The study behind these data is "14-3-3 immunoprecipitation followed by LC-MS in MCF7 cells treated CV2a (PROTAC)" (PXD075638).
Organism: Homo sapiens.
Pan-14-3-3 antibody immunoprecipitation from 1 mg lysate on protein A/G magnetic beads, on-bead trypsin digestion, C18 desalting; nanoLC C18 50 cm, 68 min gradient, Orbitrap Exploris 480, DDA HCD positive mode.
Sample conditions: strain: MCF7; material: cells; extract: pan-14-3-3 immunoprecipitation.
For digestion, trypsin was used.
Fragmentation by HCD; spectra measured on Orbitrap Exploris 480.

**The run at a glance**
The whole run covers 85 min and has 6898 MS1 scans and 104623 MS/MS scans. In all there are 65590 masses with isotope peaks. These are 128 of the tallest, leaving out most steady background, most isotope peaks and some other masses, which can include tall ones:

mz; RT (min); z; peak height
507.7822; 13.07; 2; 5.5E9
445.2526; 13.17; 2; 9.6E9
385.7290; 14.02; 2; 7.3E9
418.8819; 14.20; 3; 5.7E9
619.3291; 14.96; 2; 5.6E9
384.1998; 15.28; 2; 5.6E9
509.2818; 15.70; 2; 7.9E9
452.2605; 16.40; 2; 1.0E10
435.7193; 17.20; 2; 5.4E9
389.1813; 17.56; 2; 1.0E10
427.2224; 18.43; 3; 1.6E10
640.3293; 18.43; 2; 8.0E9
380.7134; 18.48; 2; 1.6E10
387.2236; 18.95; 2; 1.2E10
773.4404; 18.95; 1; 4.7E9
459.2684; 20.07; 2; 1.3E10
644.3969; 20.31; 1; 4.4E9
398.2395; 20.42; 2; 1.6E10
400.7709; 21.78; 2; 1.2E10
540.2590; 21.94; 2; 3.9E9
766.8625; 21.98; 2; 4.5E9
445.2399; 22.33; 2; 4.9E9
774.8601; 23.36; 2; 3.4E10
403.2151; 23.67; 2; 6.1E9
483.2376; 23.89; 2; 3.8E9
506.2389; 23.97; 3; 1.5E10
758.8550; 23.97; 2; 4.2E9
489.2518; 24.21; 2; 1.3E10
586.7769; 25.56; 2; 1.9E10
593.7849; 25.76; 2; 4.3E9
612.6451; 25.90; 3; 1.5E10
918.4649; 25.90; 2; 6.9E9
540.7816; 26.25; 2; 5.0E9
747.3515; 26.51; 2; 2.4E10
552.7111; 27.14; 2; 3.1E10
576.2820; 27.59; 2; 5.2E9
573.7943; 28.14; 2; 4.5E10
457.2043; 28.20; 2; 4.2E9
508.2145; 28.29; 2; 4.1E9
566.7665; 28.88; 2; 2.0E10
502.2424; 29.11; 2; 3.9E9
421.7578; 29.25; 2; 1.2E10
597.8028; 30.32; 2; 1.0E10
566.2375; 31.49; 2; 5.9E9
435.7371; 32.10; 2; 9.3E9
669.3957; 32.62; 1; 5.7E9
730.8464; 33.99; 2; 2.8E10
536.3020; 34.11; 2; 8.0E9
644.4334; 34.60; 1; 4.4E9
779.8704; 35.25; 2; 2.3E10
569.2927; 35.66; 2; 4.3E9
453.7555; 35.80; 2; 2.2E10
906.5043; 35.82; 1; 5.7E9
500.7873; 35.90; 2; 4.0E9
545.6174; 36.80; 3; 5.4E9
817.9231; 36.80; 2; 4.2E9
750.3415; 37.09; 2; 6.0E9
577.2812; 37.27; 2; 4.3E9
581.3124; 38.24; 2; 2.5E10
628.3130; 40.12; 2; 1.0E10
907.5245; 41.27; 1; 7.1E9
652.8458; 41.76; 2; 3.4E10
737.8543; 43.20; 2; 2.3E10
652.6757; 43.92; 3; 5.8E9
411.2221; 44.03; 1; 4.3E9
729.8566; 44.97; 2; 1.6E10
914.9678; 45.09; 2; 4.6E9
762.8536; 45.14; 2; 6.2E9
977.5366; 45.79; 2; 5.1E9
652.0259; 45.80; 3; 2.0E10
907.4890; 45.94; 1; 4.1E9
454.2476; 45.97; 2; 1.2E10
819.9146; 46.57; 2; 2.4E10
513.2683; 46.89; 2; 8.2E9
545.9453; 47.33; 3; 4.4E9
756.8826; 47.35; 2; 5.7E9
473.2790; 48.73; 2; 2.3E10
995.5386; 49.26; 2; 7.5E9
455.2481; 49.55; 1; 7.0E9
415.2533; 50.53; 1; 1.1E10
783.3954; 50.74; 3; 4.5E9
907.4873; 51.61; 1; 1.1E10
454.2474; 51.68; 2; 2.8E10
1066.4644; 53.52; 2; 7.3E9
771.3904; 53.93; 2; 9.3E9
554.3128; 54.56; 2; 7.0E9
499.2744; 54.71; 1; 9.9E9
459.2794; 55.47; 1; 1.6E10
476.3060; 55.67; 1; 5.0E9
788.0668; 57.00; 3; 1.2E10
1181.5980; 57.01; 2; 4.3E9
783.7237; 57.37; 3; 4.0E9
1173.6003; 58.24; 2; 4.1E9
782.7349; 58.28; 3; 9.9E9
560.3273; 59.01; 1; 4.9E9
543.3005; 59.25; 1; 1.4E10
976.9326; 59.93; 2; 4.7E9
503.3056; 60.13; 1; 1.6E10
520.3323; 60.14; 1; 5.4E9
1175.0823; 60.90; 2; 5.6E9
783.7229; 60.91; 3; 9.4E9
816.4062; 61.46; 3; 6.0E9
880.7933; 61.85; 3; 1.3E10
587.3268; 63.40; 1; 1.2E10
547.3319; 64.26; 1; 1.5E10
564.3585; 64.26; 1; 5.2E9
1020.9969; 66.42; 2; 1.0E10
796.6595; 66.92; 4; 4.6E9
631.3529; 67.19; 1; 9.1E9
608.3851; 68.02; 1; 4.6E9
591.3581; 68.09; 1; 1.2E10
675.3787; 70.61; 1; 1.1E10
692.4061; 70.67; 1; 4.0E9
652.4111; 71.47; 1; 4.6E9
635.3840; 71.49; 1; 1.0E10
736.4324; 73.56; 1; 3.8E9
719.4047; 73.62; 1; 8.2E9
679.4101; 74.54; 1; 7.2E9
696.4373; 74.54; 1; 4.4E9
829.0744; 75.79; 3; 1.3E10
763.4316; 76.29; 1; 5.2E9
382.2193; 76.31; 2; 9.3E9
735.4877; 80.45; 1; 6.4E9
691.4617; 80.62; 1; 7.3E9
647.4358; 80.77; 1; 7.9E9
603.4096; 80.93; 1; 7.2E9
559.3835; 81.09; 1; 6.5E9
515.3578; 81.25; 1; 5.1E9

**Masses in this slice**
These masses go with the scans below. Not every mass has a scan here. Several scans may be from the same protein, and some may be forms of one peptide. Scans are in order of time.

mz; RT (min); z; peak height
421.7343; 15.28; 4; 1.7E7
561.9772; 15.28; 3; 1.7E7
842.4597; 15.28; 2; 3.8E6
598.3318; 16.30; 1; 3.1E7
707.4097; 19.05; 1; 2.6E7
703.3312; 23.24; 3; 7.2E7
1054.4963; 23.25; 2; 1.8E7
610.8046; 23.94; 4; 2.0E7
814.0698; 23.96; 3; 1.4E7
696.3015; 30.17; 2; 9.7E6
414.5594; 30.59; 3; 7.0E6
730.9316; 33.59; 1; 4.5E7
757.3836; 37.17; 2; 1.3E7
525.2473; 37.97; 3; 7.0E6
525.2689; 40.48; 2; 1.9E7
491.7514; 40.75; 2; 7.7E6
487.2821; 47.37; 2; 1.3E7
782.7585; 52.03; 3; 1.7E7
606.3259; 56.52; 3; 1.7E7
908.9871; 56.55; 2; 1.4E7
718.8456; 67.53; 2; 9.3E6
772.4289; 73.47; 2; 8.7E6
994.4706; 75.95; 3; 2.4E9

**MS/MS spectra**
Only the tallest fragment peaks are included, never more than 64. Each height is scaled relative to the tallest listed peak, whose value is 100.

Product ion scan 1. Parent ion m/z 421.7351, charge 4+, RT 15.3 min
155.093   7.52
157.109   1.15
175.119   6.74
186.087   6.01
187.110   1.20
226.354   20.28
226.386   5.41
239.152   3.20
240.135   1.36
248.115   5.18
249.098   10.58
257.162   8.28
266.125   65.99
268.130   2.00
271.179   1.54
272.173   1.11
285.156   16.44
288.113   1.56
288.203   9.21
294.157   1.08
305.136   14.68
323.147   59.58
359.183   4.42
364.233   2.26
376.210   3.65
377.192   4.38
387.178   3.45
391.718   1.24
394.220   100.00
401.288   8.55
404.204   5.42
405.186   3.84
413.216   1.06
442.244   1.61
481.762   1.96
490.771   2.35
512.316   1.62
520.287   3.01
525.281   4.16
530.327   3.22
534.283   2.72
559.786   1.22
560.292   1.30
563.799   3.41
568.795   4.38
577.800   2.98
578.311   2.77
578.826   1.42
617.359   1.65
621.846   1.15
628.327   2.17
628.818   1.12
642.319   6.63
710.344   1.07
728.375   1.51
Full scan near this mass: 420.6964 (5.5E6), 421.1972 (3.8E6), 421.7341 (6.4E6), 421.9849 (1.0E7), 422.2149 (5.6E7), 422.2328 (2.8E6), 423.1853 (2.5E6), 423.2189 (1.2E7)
Sequence: RPTSSPRPTSSELLR (prob. 99%)
Source protein: Protein FAM83B (FAM83B, Q5T0W9)
Fragment assignments: y1-H2O at 157.109 | y1 at 175.119 | y2-NH3 at 271.179 | y2 at 288.203 | b7^2 at 391.718 | y7-H2O^2 at 394.220 | y3 at 401.288 | b4 at 442.244 | b9-H2O^2 at 481.762 | b9^2 at 490.771 | y4-H2O at 512.316 | b10-H2O^2 at 525.281 | y4 at 530.327 | b10^2 at 534.283 | b11-H2O^2 at 568.795 | b11^2 at 577.800 | y5 at 617.359 | y11^2 at 621.846 | b12^2 at 642.319

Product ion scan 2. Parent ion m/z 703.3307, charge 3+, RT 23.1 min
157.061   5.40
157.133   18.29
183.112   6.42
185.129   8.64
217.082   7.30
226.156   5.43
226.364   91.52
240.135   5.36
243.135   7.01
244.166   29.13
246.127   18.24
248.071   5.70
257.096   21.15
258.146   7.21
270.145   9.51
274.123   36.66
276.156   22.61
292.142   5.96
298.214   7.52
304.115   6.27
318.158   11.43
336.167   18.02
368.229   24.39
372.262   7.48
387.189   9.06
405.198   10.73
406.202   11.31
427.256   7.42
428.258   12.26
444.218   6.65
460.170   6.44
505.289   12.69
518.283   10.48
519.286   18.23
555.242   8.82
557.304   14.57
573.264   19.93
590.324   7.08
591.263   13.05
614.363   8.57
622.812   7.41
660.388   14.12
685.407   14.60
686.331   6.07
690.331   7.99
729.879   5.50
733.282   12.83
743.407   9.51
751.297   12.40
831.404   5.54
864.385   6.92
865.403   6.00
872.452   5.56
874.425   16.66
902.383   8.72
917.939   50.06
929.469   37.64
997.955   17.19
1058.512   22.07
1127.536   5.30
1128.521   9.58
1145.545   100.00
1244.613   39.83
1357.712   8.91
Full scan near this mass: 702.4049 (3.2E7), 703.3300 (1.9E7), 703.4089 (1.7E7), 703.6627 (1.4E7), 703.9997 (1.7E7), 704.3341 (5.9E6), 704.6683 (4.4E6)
Sequence: LC(cam)SSSDTLVSEGEENQKPK (prob. 99%)
Source protein: Protein FAM83B (FAM83B, Q5T0W9)
Fragment assignments: internal DT at 217.082 | y2-H2O at 226.156 | y2 at 244.166 | a2 at 246.127 | internal C(cam)S at 248.071 | b2 at 274.123 | internal SDT at 304.115 | y3 at 372.262 | y5 at 614.363 | y11^2 at 622.812 | y13^2 at 729.879 | b7-H2O at 733.282 | y6 at 743.407 | b7 at 751.297 | b8 at 864.385 | y7 at 872.452 | y16^2 at 874.425 | y17^2 at 917.939 | y8 at 929.469 | y18^2 at 997.955 | y9 at 1058.512 | y10-H2O at 1127.536 | y10-NH3 at 1128.521 | y10 at 1145.545 | y11 at 1244.613 | y12 at 1357.712

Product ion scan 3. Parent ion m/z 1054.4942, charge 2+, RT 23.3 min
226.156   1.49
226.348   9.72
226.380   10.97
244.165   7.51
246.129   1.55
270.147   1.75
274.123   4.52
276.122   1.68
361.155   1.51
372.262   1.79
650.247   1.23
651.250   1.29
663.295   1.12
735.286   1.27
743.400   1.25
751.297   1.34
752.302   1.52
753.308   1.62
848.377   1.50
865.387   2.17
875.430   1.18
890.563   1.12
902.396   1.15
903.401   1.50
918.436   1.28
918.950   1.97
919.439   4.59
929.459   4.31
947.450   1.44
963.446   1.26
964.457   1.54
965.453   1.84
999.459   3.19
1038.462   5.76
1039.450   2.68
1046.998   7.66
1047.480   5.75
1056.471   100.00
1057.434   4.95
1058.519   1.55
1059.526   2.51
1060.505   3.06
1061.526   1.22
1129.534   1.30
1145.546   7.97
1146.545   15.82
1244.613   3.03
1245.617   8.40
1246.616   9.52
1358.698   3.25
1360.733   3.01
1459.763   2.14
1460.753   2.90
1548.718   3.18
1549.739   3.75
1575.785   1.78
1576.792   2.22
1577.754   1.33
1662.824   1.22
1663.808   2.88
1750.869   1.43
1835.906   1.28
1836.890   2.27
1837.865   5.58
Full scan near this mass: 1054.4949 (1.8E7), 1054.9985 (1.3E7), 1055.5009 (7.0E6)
The same neutral mass as scan 2, at another charge and at about the same time. Recurring here: scan 2's b2, b7, y2, y3, y6, y9, y10 and y11.
Sequence: LC(cam)SSSDTLVSEGEENQKPK (prob. 90%)
Source protein: Protein FAM83B (FAM83B, Q5T0W9)
Fragment assignments: y2-H2O at 226.156 | y2 at 244.165 | a2 at 246.129 | b2 at 274.123 | b3 at 361.155 | y3 at 372.262 | b6 at 650.247 | y6 at 743.400 | b7 at 751.297 | b9 at 963.446 | y9 at 1058.519 | y10 at 1145.546 | y11 at 1244.613

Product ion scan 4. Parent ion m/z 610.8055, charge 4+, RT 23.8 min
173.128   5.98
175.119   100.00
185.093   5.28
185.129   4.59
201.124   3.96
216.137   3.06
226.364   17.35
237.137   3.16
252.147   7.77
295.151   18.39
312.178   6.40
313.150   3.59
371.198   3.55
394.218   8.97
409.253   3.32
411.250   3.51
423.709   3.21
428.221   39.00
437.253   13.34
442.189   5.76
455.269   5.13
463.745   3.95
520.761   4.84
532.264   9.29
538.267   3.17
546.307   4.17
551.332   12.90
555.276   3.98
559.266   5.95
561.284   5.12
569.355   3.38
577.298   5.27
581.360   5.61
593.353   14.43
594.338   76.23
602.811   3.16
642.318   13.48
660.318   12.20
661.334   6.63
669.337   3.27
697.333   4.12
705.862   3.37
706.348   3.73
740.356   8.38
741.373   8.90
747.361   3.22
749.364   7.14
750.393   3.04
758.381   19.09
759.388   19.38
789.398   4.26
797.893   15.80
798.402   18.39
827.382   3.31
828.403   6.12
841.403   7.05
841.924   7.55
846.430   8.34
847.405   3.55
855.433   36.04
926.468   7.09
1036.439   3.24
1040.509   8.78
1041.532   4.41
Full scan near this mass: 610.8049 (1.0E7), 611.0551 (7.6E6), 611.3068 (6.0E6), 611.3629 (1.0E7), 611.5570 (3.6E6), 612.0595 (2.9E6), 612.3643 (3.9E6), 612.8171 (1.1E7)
Sequence: SKEDVTVSPSQEINAPPDENKR (prob. 99%)
Source protein: Protein FAM83B (FAM83B, Q5T0W9)
Fragment assignments: internal VT-CO at 173.128 | y1 at 175.119 | internal SP at 185.093 | internal VT at 201.124 | b2 at 216.137 | internal PSQ at 313.150 | b7-H2O^2 at 371.198 | b8^2 at 423.709 | y7^2 at 428.221 | b4-H2O at 442.189 | y8^2 at 463.745 | y9^2 at 520.761 | y14^3 at 532.264 | y4 at 546.307 | internal PSQEI at 555.276 | b5 at 559.266 | y15^3 at 561.284 | y10^2 at 577.298 | b6-H2O at 642.318 | b6 at 660.318 | y5 at 661.334 | y12-NH3^2 at 697.333 | y12^2 at 705.862 | y6-H2O at 740.356 | b7-H2O at 741.373 | y13^2 at 749.364 | y6 at 758.381 | b7 at 759.388 | y14^2 at 797.893 | y14^2 M+1 at 798.402 | b8-H2O at 828.403 | y15^2 at 841.403 | b16^2 at 841.924 | b8 at 846.430 | y7 at 855.433 | y8 at 926.468 | y9 at 1040.509

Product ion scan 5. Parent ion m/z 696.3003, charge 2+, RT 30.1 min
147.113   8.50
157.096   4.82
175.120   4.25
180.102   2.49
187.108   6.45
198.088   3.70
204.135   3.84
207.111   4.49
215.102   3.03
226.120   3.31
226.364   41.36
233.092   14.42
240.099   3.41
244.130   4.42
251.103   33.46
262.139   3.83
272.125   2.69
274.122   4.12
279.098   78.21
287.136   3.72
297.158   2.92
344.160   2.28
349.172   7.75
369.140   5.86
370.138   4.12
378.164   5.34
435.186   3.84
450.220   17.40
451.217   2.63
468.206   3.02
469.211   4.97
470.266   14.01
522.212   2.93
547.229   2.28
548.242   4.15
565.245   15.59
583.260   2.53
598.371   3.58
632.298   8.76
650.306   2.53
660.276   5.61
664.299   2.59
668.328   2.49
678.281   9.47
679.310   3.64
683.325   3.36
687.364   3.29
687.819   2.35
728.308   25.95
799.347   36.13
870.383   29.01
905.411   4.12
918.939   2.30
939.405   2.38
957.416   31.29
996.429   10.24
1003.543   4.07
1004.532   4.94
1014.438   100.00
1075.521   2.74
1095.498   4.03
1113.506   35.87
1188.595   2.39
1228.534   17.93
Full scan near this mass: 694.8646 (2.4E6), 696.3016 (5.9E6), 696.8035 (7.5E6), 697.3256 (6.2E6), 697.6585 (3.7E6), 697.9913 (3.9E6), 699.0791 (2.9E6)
Sequence: YDVGSAAYDTSDK (prob. 99%)
Source protein: Synaptojanin-2 (SYNJ2, O15056)
Fragment assignments: y1 at 147.113 | internal VG at 157.096 | internal DV-CO at 187.108 | internal DV at 215.102 | y2-H2O at 244.130 | a2 at 251.103 | y2 at 262.139 | internal DVG at 272.125 | b2 at 279.098 | internal GSAA at 287.136 | y3 at 349.172 | b3 at 378.164 | b4 at 435.186 | y4 at 450.220 | y5 at 565.245 | b7 at 664.299 | y6 at 728.308 | y7 at 799.347 | y8 at 870.383 | y9-H2O at 939.405 | y9 at 957.416 | y10-H2O at 996.429 | y10 at 1014.438 | y11-H2O at 1095.498 | y11 at 1113.506 | y12 at 1228.534

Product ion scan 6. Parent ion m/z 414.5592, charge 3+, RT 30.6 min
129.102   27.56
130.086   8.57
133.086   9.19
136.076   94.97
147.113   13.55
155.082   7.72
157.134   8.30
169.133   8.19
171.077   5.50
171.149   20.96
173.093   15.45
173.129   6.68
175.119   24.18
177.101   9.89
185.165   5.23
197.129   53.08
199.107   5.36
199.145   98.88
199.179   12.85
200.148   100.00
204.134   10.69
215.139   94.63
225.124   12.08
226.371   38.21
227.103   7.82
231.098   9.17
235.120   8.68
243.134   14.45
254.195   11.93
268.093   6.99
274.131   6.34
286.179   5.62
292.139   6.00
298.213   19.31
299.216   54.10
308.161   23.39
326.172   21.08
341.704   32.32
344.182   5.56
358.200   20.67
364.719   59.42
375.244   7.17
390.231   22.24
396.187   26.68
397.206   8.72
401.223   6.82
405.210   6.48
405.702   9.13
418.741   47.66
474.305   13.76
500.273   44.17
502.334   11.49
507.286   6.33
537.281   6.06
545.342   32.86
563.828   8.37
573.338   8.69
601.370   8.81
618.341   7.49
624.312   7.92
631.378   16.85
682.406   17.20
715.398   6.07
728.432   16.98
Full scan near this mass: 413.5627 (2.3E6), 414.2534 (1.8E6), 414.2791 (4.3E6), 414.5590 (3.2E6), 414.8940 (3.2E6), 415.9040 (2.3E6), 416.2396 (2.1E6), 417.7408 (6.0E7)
Sequence: EIYGPHAVSLR (prob. 99%)
Source protein: Protein mono-ADP-ribosyltransferase PARP8 (PARP8, Q8N3A8)
Fragment assignments: imm. Y at 136.076 | y1 at 175.119 | a2 at 215.139 | b2-H2O at 225.124 | b2 at 243.134 | internal GPH at 292.139 | y6^2 at 341.704 | y7^2 at 390.231 | y8^2 at 418.741 | y4 at 474.305 | y9^2 at 500.273 | y5 at 545.342 | y6 at 682.406

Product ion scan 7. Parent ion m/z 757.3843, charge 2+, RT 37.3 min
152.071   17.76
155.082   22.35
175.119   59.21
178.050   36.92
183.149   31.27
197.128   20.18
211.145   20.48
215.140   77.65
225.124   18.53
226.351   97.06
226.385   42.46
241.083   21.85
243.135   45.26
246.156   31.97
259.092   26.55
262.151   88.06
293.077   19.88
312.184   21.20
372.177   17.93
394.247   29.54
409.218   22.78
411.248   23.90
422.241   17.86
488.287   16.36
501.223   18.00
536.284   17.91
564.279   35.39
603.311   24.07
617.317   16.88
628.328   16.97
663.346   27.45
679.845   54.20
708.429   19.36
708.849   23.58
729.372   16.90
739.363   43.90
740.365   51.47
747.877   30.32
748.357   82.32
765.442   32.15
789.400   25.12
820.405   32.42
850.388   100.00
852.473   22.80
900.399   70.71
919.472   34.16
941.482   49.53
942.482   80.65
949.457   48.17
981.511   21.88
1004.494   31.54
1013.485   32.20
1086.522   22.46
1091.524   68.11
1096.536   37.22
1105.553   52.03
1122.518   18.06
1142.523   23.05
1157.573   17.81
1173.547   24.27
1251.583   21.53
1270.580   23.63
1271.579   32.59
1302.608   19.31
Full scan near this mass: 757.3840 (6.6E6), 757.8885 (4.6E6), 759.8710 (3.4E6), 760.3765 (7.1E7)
Sequence: PGPGLSSQTAGAAGWR as its M+1 isotope (prob. 90%)
Source protein: Coilin (COIL, P38432)
Fragment assignments: b2 at 155.082 | y1 at 175.119 | a5 at 394.247 | b5 at 422.241 | y6 at 617.317 | y14^2 at 679.845 | parent-H2O^2 at 747.877 | y8 at 789.400 | y10 at 1004.494 | y11 at 1091.524

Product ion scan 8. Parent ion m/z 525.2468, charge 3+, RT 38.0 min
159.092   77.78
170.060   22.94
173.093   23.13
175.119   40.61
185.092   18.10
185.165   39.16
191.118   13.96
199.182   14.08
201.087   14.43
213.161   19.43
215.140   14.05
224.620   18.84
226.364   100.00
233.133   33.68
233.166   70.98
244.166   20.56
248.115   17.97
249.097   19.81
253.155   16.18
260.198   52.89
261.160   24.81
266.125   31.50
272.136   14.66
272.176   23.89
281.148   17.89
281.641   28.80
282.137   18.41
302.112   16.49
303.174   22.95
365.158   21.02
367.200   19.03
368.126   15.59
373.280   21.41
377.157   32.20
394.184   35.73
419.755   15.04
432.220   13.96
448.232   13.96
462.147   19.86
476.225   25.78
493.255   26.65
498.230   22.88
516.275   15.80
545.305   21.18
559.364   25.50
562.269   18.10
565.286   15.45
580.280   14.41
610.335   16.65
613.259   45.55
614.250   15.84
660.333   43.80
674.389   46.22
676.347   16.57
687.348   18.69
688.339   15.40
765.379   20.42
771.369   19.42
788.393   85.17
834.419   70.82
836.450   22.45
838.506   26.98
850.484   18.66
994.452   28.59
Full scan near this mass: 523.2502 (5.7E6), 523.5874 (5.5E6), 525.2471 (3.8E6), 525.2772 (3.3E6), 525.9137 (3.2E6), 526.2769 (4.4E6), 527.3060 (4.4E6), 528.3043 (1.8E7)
Sequence: QHQVSC(cam)C(cam)DWLLK (prob. 99%)
Source protein: Synaptojanin-2 (SYNJ2, O15056)
Fragment assignments: imm. W at 159.092 | b2-H2O at 248.115 | b2-NH3 at 249.097 | y2 at 260.198 | b2 at 266.125 | b5-H2O^2 at 281.641 | b5-NH3^2 at 282.137 | y3 at 373.280 | b3-NH3 at 377.157 | b3 at 394.184 | internal C(cam)DW at 462.147 | b4-NH3 at 476.225 | b4 at 493.255 | y4 at 559.364 | b5-H2O at 562.269 | b5 at 580.280 | y5 at 674.389 | y6 at 834.419 | y7 at 994.452

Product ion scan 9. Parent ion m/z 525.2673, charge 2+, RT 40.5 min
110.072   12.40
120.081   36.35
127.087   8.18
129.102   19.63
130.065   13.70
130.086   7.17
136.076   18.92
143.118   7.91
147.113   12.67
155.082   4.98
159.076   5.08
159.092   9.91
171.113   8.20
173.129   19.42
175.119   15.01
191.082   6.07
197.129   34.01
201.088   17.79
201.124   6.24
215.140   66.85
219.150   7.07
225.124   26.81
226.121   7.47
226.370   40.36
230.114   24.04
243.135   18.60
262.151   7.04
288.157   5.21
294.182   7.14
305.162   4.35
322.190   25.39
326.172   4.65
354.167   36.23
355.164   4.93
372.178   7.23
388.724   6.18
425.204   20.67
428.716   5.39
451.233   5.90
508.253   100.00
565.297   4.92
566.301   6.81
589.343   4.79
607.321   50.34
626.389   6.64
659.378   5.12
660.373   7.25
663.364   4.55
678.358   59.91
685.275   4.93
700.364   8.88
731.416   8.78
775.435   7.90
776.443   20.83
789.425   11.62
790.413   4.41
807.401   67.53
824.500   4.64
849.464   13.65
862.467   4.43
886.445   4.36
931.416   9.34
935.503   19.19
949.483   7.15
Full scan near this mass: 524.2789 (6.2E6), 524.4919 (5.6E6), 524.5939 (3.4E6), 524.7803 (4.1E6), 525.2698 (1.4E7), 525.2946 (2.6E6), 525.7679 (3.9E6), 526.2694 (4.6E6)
Sequence: ELEAVGEFR (prob. 99%)
Source protein: Synaptojanin-2 (SYNJ2, O15056)
Fragment assignments: imm. F at 120.081 | internal AV-CO at 143.118 | internal AV at 171.113 | y1 at 175.119 | internal EA at 201.088 | a2 at 215.140 | b2-H2O at 225.124 | b2 at 243.135 | y2-NH3 at 305.162 | y2 at 322.190 | b3-H2O at 354.167 | b3 at 372.178 | b4-H2O at 425.204 | y3 at 451.233 | y4 at 508.253 | y5 at 607.321 | y6 at 678.358 | y7 at 807.401

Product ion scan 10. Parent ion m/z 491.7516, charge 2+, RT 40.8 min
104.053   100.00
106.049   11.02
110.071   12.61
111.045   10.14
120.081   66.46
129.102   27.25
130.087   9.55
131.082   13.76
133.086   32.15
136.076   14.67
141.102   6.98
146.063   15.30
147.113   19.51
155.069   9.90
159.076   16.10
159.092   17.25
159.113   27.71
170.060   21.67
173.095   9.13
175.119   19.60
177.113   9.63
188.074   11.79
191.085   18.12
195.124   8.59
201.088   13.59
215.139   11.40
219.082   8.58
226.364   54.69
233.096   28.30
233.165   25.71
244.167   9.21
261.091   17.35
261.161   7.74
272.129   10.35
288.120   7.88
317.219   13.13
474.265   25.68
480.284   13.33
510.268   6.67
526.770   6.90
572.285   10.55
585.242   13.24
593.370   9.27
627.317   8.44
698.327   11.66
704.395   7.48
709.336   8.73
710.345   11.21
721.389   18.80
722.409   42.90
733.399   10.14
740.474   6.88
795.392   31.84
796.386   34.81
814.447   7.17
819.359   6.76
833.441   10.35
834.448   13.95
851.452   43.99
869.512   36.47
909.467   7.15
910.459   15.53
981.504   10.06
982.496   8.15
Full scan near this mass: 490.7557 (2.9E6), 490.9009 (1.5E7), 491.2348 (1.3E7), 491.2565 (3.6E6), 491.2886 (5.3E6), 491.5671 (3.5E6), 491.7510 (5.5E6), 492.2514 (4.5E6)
Sequence: MEELYGLK (prob. 99%)
Source protein: Protein mono-ADP-ribosyltransferase PARP8 (PARP8, Q8N3A8)
Fragment assignments: imm. M at 104.053 | y1-H2O at 129.102 | y1-NH3 at 130.087 | imm. Y at 136.076 | y1 at 147.113 | a2 at 233.096 | b2 at 261.091 | y3 at 317.219 | y4 at 480.284 | y5 at 593.370 | y6-H2O at 704.395 | y6 at 722.409 | y7-H2O at 833.441 | y7 at 851.452 | parent at 982.496

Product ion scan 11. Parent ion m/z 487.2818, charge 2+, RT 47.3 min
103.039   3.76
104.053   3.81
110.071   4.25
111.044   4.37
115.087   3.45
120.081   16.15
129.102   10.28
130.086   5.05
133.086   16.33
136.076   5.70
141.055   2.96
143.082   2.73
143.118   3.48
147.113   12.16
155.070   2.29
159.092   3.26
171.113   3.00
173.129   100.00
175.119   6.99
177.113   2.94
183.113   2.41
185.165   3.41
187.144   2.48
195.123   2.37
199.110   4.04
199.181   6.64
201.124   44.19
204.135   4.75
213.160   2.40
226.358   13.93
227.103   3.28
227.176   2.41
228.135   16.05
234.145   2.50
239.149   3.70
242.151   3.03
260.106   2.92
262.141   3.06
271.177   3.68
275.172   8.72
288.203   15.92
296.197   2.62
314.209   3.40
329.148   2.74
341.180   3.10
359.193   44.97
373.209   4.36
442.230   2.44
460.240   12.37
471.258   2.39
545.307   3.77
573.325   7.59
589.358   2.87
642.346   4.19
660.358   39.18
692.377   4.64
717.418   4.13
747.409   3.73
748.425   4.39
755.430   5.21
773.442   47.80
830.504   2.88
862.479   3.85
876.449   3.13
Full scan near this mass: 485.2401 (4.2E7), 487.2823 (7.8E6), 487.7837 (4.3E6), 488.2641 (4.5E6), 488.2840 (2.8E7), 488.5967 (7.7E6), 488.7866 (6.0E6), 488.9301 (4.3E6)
Sequence: SLLSLTPDK (prob. 99%)
Source protein: Protein FAM83B (FAM83B, Q5T0W9)
Fragment assignments: y1-H2O at 129.102 | y1-NH3 at 130.086 | y1 at 147.113 | internal TP-CO at 171.113 | a2 at 173.129 | b2-H2O at 183.113 | internal TP at 199.110 | internal LL-CO at 199.181 | b2 at 201.124 | internal LL at 227.176 | y2 at 262.141 | b3-H2O at 296.197 | b3 at 314.209 | y3-H2O at 341.180 | y3 at 359.193 | y4-H2O at 442.230 | y4 at 460.240 | y5 at 573.325 | y6-H2O at 642.346 | y6 at 660.358 | y7-H2O at 755.430 | y7 at 773.442

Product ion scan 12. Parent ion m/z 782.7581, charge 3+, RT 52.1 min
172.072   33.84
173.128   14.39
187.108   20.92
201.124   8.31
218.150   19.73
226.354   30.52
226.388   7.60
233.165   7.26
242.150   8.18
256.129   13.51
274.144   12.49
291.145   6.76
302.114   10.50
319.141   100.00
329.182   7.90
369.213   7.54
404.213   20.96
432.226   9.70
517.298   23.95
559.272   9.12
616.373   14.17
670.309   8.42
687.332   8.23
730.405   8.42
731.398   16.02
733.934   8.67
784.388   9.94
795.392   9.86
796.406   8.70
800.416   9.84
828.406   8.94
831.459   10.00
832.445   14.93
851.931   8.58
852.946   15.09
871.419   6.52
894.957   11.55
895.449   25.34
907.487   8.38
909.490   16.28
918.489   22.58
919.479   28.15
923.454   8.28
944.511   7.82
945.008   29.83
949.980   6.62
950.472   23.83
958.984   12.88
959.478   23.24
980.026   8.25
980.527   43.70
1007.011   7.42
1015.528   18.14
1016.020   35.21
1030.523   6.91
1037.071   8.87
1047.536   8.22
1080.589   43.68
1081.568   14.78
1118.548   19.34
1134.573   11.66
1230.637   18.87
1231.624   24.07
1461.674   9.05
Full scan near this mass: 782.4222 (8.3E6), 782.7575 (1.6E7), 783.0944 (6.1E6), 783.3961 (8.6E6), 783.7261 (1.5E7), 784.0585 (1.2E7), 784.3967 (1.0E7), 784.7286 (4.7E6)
Sequence: SVSIAALLDVN(deam)KEESNKELASK (prob. 75%)
Source protein: Protein FAM83B (FAM83B, Q5T0W9), if the peptide is right
Fragment assignments: b2 at 187.108 | y4-NH3^2 at 201.124 | b3-H2O at 256.129 | b3 at 274.144 | y14^2 at 796.406 | y15^2 at 852.946 | y16^2 at 909.490 | y17^2 at 945.008 | y18^2 at 980.527 | y19^2 at 1037.071 | y20^2 at 1080.589 | y10 at 1134.573

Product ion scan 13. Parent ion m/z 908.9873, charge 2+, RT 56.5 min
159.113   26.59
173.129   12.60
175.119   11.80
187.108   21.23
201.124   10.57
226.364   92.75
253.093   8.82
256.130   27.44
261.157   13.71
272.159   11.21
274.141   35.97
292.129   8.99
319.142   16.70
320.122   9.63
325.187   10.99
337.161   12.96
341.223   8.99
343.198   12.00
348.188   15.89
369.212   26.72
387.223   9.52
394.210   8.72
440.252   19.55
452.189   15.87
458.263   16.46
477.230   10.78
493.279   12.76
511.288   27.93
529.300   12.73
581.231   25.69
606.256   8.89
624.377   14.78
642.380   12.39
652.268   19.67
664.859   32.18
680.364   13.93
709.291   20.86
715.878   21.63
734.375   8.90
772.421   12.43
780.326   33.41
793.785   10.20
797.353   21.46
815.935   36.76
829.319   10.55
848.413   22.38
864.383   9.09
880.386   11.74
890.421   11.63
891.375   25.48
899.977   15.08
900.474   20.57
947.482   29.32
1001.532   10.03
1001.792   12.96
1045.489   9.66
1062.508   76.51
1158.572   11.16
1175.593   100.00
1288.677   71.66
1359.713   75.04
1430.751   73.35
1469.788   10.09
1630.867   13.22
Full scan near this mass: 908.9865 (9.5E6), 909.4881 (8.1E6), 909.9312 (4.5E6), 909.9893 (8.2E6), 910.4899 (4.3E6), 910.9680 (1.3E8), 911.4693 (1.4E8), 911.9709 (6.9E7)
Sequence: SVSIAALLDVNKEESNK (prob. 99%)
Source protein: Protein FAM83B (FAM83B, Q5T0W9)
Fragment assignments: a2 at 159.113 | internal SI-CO at 173.129 | b2 at 187.108 | internal SI at 201.124 | b3-H2O at 256.130 | y2 at 261.157 | internal SIA at 272.159 | b3 at 274.141 | internal SIAA at 343.198 | y3 at 348.188 | b4-H2O at 369.212 | b4 at 387.223 | b5-H2O at 440.252 | b5 at 458.263 | y4 at 477.230 | b6-H2O at 511.288 | b6 at 529.300 | b7-H2O at 624.377 | b7 at 642.380 | y12^2 at 680.364 | y13^2 at 715.878 | y6 at 734.375 | y14^2 at 772.421 | y15^2 at 815.935 | y7 at 848.413 | parent-H2O^2 at 899.977 | parent-NH3^2 at 900.474 | y8 at 947.482 | y9-NH3 at 1045.489 | y9 at 1062.508 | y10-NH3 at 1158.572 | y10 at 1175.593 | y11 at 1288.677 | y12 at 1359.713 | y13 at 1430.751 | b14 at 1469.788 | y15 at 1630.867

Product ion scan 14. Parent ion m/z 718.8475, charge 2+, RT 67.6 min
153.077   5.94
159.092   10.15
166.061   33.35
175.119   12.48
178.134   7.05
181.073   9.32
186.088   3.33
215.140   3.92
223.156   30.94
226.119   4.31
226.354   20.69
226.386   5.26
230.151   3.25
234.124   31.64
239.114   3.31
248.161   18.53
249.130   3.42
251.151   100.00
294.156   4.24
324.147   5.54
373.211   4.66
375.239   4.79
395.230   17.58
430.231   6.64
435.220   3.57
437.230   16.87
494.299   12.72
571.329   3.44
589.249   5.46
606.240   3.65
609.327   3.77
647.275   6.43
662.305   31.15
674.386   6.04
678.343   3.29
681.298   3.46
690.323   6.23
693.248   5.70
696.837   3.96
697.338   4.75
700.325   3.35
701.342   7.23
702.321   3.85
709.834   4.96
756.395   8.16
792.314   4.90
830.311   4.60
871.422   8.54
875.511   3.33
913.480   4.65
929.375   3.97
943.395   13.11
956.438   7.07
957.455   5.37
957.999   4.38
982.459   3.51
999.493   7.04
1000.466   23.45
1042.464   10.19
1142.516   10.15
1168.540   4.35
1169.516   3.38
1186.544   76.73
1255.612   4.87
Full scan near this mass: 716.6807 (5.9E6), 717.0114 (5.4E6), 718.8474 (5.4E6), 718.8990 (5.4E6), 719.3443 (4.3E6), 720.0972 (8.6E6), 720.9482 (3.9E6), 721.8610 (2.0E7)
Sequence: LHWEDFDVFTK (prob. 99%)
Source protein: Synaptojanin-2 (SYNJ2, O15056)
Fragment assignments: imm. W at 159.092 | a2 at 223.156 | y2-H2O at 230.151 | y2 at 248.161 | b2 at 251.151 | internal HW at 324.147 | y3 at 395.230 | b3 at 437.230 | y4 at 494.299 | y5 at 609.327 | y10^2 at 662.305 | b5 at 681.298 | y6 at 756.395 | y7 at 871.422 | b7 at 943.395 | y8-H2O at 982.459 | y8 at 1000.466 | b8 at 1042.464 | y9-H2O at 1168.540 | y9-NH3 at 1169.516 | y9 at 1186.544

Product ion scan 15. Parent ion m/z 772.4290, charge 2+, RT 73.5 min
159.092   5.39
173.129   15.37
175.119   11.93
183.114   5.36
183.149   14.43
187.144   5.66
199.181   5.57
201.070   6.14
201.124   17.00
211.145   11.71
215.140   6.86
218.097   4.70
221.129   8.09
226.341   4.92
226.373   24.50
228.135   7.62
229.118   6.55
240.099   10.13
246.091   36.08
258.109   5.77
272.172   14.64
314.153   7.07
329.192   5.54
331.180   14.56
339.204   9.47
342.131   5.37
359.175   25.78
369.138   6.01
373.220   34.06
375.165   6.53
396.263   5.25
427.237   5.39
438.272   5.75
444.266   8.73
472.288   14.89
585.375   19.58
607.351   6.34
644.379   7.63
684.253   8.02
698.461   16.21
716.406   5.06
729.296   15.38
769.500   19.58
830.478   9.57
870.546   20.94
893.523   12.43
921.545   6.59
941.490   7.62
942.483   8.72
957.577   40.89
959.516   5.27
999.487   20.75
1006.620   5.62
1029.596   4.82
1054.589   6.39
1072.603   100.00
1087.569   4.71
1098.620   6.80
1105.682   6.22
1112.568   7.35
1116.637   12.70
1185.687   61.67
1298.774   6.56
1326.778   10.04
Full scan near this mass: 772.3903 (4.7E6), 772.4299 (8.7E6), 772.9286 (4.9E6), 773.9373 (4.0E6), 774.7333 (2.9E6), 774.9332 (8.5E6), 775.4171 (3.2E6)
Sequence: GGMLLDSTALLVTPR (prob. 99%)
Source protein: Synaptojanin-2 (SYNJ2, O15056)
Fragment assignments: internal VT-CO at 173.129 | y1 at 175.119 | internal VT-H2O at 183.114 | internal VT at 201.124 | a3 at 218.097 | internal LD at 229.118 | b3 at 246.091 | y2 at 272.172 | a4 at 331.180 | b4 at 359.175 | y3 at 373.220 | y4 at 472.288 | y5 at 585.375 | y6 at 698.461 | y7 at 769.500 | y8 at 870.546 | y9 at 957.577 | y10-H2O at 1054.589 | y10 at 1072.603 | y11 at 1185.687 | y12 at 1298.774

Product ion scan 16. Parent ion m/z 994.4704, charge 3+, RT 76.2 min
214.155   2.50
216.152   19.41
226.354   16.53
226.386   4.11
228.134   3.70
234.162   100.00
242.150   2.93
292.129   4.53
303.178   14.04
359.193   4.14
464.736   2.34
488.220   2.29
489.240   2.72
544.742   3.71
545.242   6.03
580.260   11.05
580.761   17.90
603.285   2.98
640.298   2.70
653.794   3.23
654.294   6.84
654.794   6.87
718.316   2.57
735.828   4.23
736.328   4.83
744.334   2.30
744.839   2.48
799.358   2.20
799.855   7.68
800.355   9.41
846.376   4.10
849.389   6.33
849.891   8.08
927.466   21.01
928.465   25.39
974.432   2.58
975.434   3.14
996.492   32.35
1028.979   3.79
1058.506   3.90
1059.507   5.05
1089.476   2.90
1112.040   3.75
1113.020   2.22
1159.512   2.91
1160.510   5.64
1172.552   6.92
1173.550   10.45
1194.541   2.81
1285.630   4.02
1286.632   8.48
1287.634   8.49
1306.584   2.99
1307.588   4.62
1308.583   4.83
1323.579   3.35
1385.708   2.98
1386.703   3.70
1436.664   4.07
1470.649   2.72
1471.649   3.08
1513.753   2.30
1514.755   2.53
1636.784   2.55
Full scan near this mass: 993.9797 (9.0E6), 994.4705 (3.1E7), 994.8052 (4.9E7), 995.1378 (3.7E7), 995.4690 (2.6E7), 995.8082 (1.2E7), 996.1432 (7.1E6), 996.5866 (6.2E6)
Sequence: none found

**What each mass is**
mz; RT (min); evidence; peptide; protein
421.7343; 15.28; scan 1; RPTSSPRPTSSELLR; FAM83B
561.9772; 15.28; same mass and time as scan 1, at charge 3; RPTSSPRPTSSELLR; FAM83B
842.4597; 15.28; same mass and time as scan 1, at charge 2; RPTSSPRPTSSELLR; FAM83B
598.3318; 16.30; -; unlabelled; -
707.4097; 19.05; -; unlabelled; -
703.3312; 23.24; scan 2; LC(cam)SSSDTLVSEGEENQKPK; FAM83B
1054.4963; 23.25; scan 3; LC(cam)SSSDTLVSEGEENQKPK; FAM83B
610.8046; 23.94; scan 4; SKEDVTVSPSQEINAPPDENKR; FAM83B
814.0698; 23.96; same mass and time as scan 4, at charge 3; SKEDVTVSPSQEINAPPDENKR; FAM83B
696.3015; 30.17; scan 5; YDVGSAAYDTSDK; SYNJ2
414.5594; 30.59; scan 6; EIYGPHAVSLR; PARP8
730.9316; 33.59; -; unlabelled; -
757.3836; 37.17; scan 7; PGPGLSSQTAGAAGWR as its M+1 isotope; COIL
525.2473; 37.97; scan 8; QHQVSC(cam)C(cam)DWLLK; SYNJ2
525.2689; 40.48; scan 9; ELEAVGEFR; SYNJ2
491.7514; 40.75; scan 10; MEELYGLK; PARP8
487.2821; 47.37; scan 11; SLLSLTPDK; FAM83B
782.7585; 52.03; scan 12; SVSIAALLDVN(deam)KEESNKELASK (uncertain); FAM83B, if the peptide is right
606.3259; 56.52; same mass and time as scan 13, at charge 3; SVSIAALLDVNKEESNK; FAM83B
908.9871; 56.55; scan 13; SVSIAALLDVNKEESNK; FAM83B
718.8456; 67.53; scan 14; LHWEDFDVFTK; SYNJ2
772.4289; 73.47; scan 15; GGMLLDSTALLVTPR; SYNJ2
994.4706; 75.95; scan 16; unlabelled; -

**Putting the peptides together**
- Scans 1, 2, 3, 4, 11 and 13: 5 peptides of Protein FAM83B (FAM83B, Q5T0W9). These scans cover residues 737-753, 777-785, 800-818, 845-866 and 911-925 of its 1011 residues. Scan 12 may belong here too.
- Scans 5, 8, 9, 14 and 15: 5 peptides of Synaptojanin-2 (SYNJ2, O15056). These scans cover residues 172-183, 359-369, 498-512, 782-794 and 1080-1088 of its 1496 residues.
- Scans 6 and 10: 2 peptides of Protein mono-ADP-ribosyltransferase PARP8 (PARP8, Q8N3A8). These scans cover residues 163-173 and 417-424 of its 854 residues.